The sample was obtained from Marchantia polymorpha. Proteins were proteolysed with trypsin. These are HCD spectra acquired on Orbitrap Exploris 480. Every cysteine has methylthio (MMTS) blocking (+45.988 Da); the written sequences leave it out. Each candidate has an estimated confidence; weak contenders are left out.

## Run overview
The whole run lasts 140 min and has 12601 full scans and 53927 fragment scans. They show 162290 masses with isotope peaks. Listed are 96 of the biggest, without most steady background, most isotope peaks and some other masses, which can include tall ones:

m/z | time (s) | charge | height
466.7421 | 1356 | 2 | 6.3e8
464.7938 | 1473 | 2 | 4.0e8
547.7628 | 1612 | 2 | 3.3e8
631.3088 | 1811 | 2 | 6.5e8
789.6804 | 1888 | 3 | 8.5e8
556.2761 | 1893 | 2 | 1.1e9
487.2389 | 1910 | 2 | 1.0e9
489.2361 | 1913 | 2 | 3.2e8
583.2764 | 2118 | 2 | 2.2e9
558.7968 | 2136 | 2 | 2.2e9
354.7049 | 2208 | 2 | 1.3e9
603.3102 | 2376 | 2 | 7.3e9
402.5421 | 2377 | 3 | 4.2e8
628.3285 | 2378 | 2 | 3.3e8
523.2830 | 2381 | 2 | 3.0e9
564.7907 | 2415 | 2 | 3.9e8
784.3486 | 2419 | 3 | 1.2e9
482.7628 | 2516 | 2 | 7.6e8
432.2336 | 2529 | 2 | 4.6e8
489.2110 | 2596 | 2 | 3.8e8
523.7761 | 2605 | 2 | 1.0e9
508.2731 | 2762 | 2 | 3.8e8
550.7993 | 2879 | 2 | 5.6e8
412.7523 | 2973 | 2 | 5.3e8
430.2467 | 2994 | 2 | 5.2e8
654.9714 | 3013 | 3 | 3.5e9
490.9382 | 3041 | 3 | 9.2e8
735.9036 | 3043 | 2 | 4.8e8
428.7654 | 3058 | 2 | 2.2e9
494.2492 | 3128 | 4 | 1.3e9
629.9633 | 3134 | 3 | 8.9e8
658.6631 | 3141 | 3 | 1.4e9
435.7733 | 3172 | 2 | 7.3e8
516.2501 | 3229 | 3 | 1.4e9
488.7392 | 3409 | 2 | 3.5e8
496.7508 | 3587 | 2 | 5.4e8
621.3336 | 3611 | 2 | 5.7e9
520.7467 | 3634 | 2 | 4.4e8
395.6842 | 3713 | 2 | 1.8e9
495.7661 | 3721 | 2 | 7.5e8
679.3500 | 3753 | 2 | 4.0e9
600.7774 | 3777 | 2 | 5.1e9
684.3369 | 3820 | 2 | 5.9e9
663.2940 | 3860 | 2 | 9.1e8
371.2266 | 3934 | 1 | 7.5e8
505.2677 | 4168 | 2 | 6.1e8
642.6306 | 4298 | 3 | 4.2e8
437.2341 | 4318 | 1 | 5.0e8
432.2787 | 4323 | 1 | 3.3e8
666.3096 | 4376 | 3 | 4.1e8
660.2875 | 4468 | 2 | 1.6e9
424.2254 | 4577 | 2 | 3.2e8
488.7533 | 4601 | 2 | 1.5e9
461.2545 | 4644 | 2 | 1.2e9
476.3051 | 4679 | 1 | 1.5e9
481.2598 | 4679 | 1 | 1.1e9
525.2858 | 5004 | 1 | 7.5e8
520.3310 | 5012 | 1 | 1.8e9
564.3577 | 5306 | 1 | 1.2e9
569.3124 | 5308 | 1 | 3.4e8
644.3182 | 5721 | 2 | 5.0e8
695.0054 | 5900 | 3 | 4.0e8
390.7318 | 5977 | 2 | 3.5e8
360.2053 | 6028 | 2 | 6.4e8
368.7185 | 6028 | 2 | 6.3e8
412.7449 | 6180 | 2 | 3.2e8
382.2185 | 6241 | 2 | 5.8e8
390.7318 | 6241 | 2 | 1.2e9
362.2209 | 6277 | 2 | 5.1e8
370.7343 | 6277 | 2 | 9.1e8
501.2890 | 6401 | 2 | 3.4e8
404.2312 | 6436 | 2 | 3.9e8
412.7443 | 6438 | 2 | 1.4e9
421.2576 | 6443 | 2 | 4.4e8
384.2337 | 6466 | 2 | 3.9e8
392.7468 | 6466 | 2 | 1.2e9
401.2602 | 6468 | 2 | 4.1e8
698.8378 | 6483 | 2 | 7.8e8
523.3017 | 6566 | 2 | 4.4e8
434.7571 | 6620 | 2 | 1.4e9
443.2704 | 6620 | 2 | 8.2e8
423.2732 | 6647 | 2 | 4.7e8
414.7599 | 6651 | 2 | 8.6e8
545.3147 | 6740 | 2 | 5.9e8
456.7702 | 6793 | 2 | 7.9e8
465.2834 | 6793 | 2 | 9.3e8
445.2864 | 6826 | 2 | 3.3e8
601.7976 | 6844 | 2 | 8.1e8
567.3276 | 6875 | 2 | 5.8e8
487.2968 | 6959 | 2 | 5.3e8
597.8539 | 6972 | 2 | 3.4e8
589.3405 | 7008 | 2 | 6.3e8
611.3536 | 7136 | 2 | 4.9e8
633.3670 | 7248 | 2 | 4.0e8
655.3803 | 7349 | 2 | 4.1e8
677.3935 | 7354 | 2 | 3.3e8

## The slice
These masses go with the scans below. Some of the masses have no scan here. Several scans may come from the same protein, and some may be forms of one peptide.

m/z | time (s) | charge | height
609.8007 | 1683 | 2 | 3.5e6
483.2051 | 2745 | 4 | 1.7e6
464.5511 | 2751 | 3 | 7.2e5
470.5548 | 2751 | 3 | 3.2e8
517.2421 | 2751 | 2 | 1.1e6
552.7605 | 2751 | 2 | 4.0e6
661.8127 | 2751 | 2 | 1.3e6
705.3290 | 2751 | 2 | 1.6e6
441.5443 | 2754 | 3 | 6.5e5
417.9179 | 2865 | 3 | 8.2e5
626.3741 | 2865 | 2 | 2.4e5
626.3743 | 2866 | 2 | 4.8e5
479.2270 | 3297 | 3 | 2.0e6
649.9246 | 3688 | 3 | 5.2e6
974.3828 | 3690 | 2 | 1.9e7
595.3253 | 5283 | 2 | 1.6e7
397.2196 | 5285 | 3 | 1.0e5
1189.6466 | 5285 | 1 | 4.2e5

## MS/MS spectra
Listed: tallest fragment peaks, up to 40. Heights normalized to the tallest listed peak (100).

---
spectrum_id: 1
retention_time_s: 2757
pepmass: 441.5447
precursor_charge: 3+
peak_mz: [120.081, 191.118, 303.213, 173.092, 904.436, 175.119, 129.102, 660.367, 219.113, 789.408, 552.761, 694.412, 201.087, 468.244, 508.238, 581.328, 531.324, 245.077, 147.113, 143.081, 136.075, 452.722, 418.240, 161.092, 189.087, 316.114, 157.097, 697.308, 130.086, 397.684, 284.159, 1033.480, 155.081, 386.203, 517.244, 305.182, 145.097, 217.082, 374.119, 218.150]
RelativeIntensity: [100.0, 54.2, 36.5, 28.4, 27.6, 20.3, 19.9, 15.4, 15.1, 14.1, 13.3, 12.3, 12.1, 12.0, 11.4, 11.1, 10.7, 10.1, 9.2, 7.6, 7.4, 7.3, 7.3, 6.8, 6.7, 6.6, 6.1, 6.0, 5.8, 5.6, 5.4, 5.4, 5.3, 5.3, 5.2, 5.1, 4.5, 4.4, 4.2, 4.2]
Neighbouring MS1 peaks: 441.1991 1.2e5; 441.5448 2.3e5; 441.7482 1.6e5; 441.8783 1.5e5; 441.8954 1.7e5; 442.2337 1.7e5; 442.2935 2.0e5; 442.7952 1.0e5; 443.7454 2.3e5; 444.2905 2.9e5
Plausible peptides:
1. AFAEDEELDKR (confidence 99%)
Interpreted peaks:
120.081,imm F
173.092,int(AE-CO)
175.119,y1
191.118,a2
201.087,int(AE)
217.082,int(ED-CO)
219.113,b2
245.077,int(ED)
303.213,y2
316.114,int(AED)
374.119,int(EDE)
386.203,y6-H2O++
418.240,y3
452.722,y7++
508.238,y8-H2O++
517.244,y8++
531.324,y4
552.761,y9++
660.367,y5
789.408,y6
904.436,y7
1033.480,y8

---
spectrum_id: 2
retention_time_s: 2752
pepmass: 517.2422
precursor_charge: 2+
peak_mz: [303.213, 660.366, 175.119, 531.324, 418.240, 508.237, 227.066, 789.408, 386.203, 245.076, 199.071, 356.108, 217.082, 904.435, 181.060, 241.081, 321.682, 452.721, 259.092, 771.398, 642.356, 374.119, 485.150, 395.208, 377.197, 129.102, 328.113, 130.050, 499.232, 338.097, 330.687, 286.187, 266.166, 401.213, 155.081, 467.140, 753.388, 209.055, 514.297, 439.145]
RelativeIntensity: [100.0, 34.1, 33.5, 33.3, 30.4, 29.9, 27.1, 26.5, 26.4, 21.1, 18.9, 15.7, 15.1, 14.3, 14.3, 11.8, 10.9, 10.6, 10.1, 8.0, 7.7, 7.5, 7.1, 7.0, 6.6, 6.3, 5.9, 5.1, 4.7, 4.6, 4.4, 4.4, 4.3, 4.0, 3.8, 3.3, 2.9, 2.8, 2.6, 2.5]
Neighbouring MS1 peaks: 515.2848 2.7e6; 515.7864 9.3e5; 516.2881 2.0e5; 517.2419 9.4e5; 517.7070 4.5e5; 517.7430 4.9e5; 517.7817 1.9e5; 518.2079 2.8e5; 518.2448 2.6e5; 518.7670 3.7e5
Relative to scan 1, the neutral mass is about 289.14 Da lighter. Shared peaks include scan 1's y1, y2, y3, y4, y5, y6, y7 and y7++.
Plausible peptides:
1. EDEELDKR (confidence 99%)
Interpreted peaks:
175.119,y1
217.082,a2
227.066,b2-H2O
241.081,int(EE-H2O)
245.076,b2
259.092,int(EE)
266.166,y4++
286.187,y2-NH3
303.213,y2
321.682,y5-H2O++
330.687,y5++
356.108,b3-H2O
374.119,b3
386.203,y6-H2O++
395.208,y6++
401.213,y3-NH3
418.240,y3
452.721,y7++
485.150,b4-H2O
508.237,parent-H2O++
514.297,y4-NH3
531.324,y4
642.356,y5-H2O
660.366,y5
771.398,y6-H2O
789.408,y6
904.435,y7

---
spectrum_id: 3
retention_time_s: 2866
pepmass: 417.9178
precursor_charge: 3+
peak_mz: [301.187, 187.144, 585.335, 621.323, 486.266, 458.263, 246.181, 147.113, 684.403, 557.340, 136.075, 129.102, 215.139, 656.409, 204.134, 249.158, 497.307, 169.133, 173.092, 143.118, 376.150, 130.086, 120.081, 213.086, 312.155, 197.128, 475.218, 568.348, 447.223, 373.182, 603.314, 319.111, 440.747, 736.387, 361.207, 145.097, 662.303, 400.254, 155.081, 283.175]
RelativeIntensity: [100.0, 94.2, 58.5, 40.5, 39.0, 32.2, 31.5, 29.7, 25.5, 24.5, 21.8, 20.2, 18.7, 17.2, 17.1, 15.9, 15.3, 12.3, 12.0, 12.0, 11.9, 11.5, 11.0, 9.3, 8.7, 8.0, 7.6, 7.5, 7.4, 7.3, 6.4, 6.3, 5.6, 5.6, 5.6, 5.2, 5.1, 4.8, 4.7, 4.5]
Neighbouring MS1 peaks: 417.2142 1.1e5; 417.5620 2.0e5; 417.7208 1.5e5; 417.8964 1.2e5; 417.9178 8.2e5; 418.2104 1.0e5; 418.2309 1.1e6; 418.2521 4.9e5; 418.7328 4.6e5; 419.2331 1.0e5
Plausible peptides:
1. RESLVVAPVPGK (confidence 99%)
Interpreted peaks:
129.102,y1-H2O
130.086,y1-NH3
147.113,y1
155.081,int(PG)
169.133,int(PV-CO)
197.128,int(PV)
204.134,y2
249.158,y5++
283.175,y3-H2O
301.187,y3
373.182,b3
400.254,y4
486.266,b4
497.307,y5
557.340,a5
568.348,y6
585.335,b5
656.409,a6
684.403,b6

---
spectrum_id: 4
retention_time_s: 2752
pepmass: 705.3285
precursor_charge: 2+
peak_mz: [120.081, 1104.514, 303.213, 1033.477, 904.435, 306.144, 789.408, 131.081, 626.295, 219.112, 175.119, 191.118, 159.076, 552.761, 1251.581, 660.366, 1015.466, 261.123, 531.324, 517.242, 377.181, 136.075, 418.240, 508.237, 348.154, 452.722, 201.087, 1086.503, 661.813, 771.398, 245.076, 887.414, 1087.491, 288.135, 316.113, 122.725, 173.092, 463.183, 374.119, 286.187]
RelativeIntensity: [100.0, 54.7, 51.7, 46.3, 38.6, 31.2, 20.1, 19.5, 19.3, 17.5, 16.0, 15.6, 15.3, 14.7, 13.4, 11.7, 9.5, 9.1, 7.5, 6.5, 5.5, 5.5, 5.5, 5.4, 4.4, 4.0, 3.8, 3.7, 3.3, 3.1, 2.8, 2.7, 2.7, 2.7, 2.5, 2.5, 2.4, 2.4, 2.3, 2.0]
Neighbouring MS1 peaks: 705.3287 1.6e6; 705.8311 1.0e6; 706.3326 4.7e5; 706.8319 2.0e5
Against scan 1, the neutral mass is about 87.03 Da heavier. Recurring here: that scan's y4, y5, y6, y7, y7++, y8, y8++ and y9++. Shifted by that mass: that scan's b2 to 306.144 (b3 here).
Plausible peptides:
1. SAFAEDEELDKR (confidence 99%)
Interpreted peaks:
120.081,imm F
131.081,a2
159.076,b2
173.092,int(AE-CO)
175.119,y1
191.118,int(AF-CO)
201.087,int(AE)
219.112,int(AF)
245.076,int(ED)
286.187,y2-NH3
288.135,b3-H2O
303.213,y2
306.144,b3
316.113,int(AED)
348.154,int(FAE)
374.119,int(EDE)
377.181,b4
418.240,y3
452.722,y7++
463.183,int(FAED)
508.237,y8-H2O++
517.242,y8++
531.324,y4
552.761,y9++
626.295,y10++
660.366,y5
661.813,y11++
771.398,y6-H2O
789.408,y6
887.414,y7-NH3
904.435,y7
1015.466,y8-H2O
1033.477,y8
1086.503,y9-H2O
1087.491,y9-NH3
1104.514,y9
1251.581,y10

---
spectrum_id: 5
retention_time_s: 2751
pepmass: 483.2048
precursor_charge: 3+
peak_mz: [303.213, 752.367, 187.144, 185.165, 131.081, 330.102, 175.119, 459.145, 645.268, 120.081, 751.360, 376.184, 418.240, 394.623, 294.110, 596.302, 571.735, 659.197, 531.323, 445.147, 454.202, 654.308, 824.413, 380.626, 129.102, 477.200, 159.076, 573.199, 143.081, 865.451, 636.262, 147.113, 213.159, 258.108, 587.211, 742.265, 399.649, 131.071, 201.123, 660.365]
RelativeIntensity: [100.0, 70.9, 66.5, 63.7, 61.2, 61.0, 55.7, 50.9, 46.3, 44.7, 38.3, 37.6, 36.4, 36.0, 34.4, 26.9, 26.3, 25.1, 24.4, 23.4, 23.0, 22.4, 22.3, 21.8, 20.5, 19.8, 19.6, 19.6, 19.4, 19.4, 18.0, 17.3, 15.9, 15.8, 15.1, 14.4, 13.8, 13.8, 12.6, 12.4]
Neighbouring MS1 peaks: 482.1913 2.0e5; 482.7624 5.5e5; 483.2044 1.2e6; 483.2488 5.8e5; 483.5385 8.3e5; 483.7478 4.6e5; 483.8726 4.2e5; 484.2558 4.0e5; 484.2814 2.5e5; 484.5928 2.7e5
Compared with scan 4, this peptide measures about 37.95 Da heavier. Recurring here: that scan's b2, y1, y2, y3, y4 and y5. Shifted by that mass, divided by the ion's charge: scan 4's y9++ to 571.735, y10++ to 645.268.
Plausible peptides:
1. SAFAEDEELDKR and a calcium ion in place of two protons (+37.947 Da), position not fixed by the fragments (confidence 90%)
Interpreted peaks:
120.081,imm F
131.081,a2
159.076,b2
175.119,y1
303.213,y2
418.240,y3
477.200,parent-H2O+++
531.323,y4
571.735,y9++
636.262,y10-H2O++
645.268,y10++
659.197,b6
660.365,y5

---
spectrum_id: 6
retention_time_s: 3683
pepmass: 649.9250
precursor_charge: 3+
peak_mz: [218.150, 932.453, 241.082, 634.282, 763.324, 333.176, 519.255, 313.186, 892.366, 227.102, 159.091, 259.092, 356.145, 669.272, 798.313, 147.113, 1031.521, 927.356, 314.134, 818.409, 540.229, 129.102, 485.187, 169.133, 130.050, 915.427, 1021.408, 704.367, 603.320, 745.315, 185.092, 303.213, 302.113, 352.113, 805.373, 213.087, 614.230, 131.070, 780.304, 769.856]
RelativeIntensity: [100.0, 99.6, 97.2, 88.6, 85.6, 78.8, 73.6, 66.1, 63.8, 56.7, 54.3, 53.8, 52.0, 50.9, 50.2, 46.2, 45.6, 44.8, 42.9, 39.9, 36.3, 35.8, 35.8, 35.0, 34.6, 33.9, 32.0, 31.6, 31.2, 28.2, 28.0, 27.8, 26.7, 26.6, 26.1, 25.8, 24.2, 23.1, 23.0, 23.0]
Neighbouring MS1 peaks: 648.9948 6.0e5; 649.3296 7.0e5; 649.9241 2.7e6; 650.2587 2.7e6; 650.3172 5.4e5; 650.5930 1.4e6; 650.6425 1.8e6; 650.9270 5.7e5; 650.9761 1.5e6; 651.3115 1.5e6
Plausible peptides:
1. SPEPEEEEEEEDWDAK (confidence 95%)
Interpreted peaks:
129.102,y1-H2O
147.113,y1
159.091,imm W
185.092,b2
218.150,y2
227.102,int(PE)
241.082,int(EE-H2O)
259.092,int(EE)
302.113,int(DW)
314.134,b3
333.176,y3
356.145,int(EPE)
485.187,int(EPEE)
519.255,y4
540.229,b5
614.230,int(PEEEE)
634.282,y5
669.272,b6
745.315,y6-H2O
763.324,y6
780.304,b7-H2O
798.313,b7
892.366,y7
927.356,b8
1021.408,y8

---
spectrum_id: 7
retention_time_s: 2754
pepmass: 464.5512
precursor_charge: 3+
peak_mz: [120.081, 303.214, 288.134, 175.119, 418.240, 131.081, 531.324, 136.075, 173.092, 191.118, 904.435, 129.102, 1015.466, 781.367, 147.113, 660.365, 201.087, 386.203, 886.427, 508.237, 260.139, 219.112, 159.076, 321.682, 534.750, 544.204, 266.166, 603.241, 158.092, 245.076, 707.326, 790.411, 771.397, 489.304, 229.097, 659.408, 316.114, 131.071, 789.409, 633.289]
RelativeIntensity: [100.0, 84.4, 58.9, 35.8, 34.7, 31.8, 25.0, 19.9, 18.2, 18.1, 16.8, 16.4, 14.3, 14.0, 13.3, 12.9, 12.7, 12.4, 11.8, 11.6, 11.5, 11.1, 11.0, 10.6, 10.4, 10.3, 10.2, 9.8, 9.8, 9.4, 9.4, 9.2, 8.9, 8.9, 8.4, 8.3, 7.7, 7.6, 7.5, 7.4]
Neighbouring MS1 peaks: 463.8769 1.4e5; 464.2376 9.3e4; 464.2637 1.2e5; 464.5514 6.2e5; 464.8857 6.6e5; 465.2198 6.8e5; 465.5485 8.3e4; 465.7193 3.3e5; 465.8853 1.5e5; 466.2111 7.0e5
Against scan 4, this peptide measures about 18.01 Da lighter. Shared peaks include that scan's b2, y1, y2, y3, y4, y5, y6 and y7. Moved by the same mass, divided by the ion's charge: scan 4's y8 to 1015.466, y8++ to 508.237.
Plausible peptides:
1. SAFAE[-18.0106]DEELDKR (confidence 55%)
2. SAFAED[-18.0106]EELDKR (confidence 15%)
3. SAFAEDE[-18.0106]ELDKR (confidence 15%)
4. something else (confidence 15%)
Interpreted peaks, assuming the first:
120.081,imm F
131.081,a2
158.092,y1-NH3
159.076,b2
175.119,y1
191.118,int(AF-CO)
219.112,int(AF)
245.076,int(DE)
266.166,y4++
288.134,b3-H2O
303.214,y2
321.682,y5-H2O++
386.203,y6-H2O++
418.240,y3
508.237,y8++
531.324,y4
534.750,y9-H2O++
603.241,b6
660.365,y5
771.397,y6-H2O
789.409,y6
886.427,y7-H2O
904.435,y7
1015.466,y8

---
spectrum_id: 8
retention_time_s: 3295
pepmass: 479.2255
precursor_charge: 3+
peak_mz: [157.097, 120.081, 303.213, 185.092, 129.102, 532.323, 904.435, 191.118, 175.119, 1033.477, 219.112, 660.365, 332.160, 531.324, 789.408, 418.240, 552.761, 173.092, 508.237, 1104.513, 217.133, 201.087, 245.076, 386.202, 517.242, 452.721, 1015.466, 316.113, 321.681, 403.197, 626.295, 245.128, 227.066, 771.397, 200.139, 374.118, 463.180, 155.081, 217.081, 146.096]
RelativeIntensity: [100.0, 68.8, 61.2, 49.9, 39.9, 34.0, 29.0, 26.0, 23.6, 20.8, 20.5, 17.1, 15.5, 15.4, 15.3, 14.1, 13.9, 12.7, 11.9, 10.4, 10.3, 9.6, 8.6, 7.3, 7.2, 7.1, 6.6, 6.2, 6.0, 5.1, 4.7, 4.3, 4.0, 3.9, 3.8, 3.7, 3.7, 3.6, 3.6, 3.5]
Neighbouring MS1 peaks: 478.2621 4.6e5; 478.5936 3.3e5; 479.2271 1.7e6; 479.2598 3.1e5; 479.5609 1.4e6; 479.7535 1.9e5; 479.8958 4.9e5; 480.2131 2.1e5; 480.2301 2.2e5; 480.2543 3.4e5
Relative to scan 4, this peptide measures about 26.01 Da heavier. The peaks in common include scan 4's y6, y7, y7++, y8, y8++, y9, y9++ and y10++. Shifted by that mass: scan 4's b2 to 185.092, b3 to 332.160, b4 to 403.197.
Plausible peptides:
1. [+26.0157]-SAFAEDEELDKR (confidence 85%)
2. something else (confidence 15%)
Interpreted peaks:
120.081,imm F
157.097,a2
173.092,int(AE-CO)
175.119,y1
185.092,b2
191.118,int(AF-CO)
201.087,int(AE)
217.081,int(ED-CO)
219.112,int(AF)
227.066,int(ED-H2O)
245.076,int(ED)
303.213,y2
316.113,int(AED)
321.681,y5-H2O++
332.160,b3
374.118,int(EDE)
386.202,y6-H2O++
403.197,b4
418.240,y3
452.721,y7++
463.180,int(FAED)
508.237,y8-H2O++
517.242,y8++
531.324,y4
552.761,y9++
626.295,y10++
660.365,y5
771.397,y6-H2O
789.408,y6
904.435,y7
1015.466,y8-H2O
1033.477,y8
1104.513,y9

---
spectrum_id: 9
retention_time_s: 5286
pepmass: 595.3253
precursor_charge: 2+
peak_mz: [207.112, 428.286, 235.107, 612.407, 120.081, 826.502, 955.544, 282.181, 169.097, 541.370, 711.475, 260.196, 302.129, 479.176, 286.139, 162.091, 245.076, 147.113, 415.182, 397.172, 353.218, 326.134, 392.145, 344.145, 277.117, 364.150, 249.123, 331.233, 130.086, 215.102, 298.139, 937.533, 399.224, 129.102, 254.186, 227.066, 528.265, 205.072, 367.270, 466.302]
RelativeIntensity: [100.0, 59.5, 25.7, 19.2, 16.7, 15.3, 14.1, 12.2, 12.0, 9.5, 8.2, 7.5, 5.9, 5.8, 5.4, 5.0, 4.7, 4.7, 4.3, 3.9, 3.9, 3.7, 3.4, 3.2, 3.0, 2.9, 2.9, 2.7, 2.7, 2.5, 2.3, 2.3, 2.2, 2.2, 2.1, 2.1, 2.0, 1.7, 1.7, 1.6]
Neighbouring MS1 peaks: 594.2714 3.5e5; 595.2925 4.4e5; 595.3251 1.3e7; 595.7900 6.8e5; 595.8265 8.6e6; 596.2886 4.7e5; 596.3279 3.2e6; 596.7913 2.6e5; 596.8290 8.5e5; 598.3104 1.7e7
Plausible peptides:
1. SFEDVALPAIK (confidence 99%)
Interpreted peaks:
120.081,imm F
129.102,y1-H2O
130.086,y1-NH3
147.113,y1
169.097,int(PA)
207.112,a2
215.102,int(DV)
227.066,int(ED-H2O)
235.107,b2
245.076,int(ED)
249.123,int(FE-CO)
260.196,y2
277.117,int(FE)
282.181,int(ALP)
286.139,int(DVA)
326.134,int(EDV-H2O)
331.233,y3
344.145,int(EDV)
353.218,int(ALPA)
364.150,b3
392.145,int(FED)
399.224,int(DVAL)
415.182,int(EDVA)
428.286,y4
479.176,b4
541.370,y5
612.407,y6
711.475,y7
826.502,y8
937.533,y9-H2O
955.544,y9

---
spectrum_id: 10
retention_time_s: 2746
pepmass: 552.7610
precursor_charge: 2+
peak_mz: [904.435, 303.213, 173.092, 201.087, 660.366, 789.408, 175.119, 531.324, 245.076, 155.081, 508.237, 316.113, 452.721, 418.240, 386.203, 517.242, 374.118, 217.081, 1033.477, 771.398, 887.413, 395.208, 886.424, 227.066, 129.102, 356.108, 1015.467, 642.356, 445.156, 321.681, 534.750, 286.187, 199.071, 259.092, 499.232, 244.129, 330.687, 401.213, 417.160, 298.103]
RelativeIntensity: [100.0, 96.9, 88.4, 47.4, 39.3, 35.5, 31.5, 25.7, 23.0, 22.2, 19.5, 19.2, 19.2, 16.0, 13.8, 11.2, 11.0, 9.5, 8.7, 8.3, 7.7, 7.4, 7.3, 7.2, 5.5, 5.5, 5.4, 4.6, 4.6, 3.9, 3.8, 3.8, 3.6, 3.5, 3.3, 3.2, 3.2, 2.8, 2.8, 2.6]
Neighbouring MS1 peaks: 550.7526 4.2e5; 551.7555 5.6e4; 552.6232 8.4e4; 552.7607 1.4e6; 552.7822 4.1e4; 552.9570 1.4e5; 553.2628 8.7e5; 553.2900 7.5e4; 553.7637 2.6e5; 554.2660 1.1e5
Relative to scan 2, the neutral mass is about 71.04 Da heavier. The two peak together, so the shorter may have broken off the longer in the ion source. Recurring here: that scan's y3, y4, y5, y5++, y6, y6++, y7 and y7++. Shifted by that mass: scan 2's b2 to 316.113 (b3 here), b3 to 445.156 (b4 here).
Plausible peptides:
1. AEDEELDKR (confidence 99%)
Interpreted peaks:
173.092,a2
175.119,y1
201.087,b2
217.081,int(ED-CO)
227.066,int(ED-H2O)
244.129,int(DK)
245.076,int(ED)
259.092,int(EE)
286.187,y2-NH3
298.103,b3-H2O
303.213,y2
316.113,b3
321.681,y5-H2O++
330.687,y5++
356.108,int(EDE-H2O)
374.118,int(EDE)
386.203,y6-H2O++
395.208,y6++
401.213,y3-NH3
417.160,a4
418.240,y3
445.156,b4
452.721,y7++
508.237,y8-H2O++
517.242,y8++
531.324,y4
642.356,y5-H2O
660.366,y5
771.398,y6-H2O
789.408,y6
886.424,y7-H2O
887.413,y7-NH3
904.435,y7
1015.467,y8-H2O
1033.477,y8

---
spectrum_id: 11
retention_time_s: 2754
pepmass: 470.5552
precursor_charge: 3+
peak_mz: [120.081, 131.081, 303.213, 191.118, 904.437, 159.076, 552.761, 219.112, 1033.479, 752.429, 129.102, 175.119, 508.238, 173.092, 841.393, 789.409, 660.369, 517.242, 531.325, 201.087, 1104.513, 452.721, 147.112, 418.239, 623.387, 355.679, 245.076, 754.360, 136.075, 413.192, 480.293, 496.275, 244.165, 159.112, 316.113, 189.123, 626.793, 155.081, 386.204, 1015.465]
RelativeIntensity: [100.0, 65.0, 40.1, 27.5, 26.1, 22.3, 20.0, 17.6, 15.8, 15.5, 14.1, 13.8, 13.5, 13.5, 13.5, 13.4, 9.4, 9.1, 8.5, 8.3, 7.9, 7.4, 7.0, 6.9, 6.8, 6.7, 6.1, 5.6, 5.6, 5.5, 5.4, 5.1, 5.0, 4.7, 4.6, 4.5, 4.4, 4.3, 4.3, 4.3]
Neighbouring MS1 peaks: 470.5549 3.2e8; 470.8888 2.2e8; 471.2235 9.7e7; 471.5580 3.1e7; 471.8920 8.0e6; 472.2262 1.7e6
The same neutral mass as scan 4, at another charge and at about the same time. Shared peaks include that scan's y5, y6, y7, y7++, y8, y8++, y9 and y9++.
Plausible peptides:
1. SAFAEDEELDKR (confidence 99%)
Interpreted peaks:
120.081,imm F
131.081,a2
159.076,b2
173.092,int(AE-CO)
175.119,y1
191.118,int(AF-CO)
201.087,int(AE)
219.112,int(AF)
245.076,int(ED)
303.213,y2
316.113,int(AED)
386.204,y6-H2O++
418.239,y3
452.721,y7++
508.238,y8-H2O++
517.242,y8++
531.325,y4
552.761,y9++
660.369,y5
789.409,y6
904.437,y7
1015.465,y8-H2O
1033.479,y8
1104.513,y9

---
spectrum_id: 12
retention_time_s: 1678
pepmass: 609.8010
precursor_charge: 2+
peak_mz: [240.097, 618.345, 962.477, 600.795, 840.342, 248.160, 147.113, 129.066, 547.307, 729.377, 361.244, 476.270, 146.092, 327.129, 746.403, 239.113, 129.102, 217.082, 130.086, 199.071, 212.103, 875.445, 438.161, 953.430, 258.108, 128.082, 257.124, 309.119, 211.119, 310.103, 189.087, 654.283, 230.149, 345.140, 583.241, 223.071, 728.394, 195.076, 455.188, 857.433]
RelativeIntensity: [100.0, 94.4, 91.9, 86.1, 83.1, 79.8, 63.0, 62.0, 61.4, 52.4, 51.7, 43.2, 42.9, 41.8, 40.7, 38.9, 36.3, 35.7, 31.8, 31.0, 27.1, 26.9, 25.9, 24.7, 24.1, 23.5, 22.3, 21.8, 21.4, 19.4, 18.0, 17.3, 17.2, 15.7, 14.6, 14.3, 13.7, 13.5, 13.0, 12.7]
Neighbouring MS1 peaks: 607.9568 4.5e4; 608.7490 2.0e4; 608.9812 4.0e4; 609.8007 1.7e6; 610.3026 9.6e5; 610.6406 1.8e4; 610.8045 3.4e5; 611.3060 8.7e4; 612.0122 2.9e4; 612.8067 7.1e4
Plausible peptides:
1. QQSEQAADLTK (confidence 99%)
Interpreted peaks:
129.102,y1-H2O
130.086,y1-NH3
147.113,y1
189.087,int(SE-CO)
199.071,int(SE-H2O)
217.082,int(SE)
230.149,y2-H2O
239.113,b2-H2O
240.097,b2-NH3
248.160,y2
257.124,b2
258.108,int(EQ)
327.129,b3-NH3
345.140,int(QSE)
361.244,y3
455.188,b4-H2O
476.270,y4
547.307,y5
583.241,b5-H2O
600.795,parent-H2O++
618.345,y6
654.283,b6-H2O
728.394,y7-H2O
729.377,y7-NH3
746.403,y7
840.342,b8-H2O
857.433,y8-H2O
875.445,y8
953.430,b9-H2O
962.477,y9

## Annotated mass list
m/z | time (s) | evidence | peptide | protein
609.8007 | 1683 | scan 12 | QQSEQAADLTK | Eukaryotic translation initiation factor 5B (A0A176VVP8)
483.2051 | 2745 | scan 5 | SAFAEDEELDKR, carrying a calcium ion in place of two protons (+37.947 Da) at an undetermined site | Eukaryotic translation initiation factor 5B (A0A176VVP8)
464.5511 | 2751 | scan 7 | SAFAE[-18.0106]DEELDKR (site uncertain) | Eukaryotic translation initiation factor 5B (A0A176VVP8)
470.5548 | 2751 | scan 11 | SAFAEDEELDKR | Eukaryotic translation initiation factor 5B (A0A176VVP8)
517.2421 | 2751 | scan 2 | EDEELDKR | Eukaryotic translation initiation factor 5B (A0A176VVP8)
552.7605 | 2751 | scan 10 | AEDEELDKR | Eukaryotic translation initiation factor 5B (A0A176VVP8)
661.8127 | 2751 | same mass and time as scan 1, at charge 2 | AFAEDEELDKR | Eukaryotic translation initiation factor 5B (A0A176VVP8)
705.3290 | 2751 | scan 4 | SAFAEDEELDKR | Eukaryotic translation initiation factor 5B (A0A176VVP8)
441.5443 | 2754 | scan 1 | AFAEDEELDKR | Eukaryotic translation initiation factor 5B (A0A176VVP8)
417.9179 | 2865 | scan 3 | RESLVVAPVPGK | Eukaryotic translation initiation factor 5B (A0A176VVP8)
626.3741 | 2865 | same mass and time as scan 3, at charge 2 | RESLVVAPVPGK | Eukaryotic translation initiation factor 5B (A0A176VVP8)
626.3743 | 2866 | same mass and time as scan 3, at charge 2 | RESLVVAPVPGK | Eukaryotic translation initiation factor 5B (A0A176VVP8)
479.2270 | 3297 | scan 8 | [+26.0157]-SAFAEDEELDKR | Eukaryotic translation initiation factor 5B (A0A176VVP8)
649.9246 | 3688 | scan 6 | SPEPEEEEEEEDWDAK | Eukaryotic translation initiation factor 5B (A0A176VVP8)
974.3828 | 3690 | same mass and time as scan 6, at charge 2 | SPEPEEEEEEEDWDAK | Eukaryotic translation initiation factor 5B (A0A176VVP8)
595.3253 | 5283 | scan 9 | SFEDVALPAIK | Eukaryotic translation initiation factor 5B (A0A176VVP8)
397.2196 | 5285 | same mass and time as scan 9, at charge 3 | SFEDVALPAIK | Eukaryotic translation initiation factor 5B (A0A176VVP8)
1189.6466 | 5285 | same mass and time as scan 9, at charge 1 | SFEDVALPAIK | Eukaryotic translation initiation factor 5B (A0A176VVP8)

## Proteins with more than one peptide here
- Scans 1, 2, 3, 4, 5, 6, 7, 8, 9, 10, 11 and 12: 8 peptides of Eukaryotic translation initiation factor 5B (AXG93_4242s1090, A0A176VVP8). These scans cover residues 745-755 and 799-848 of its 1601 residues.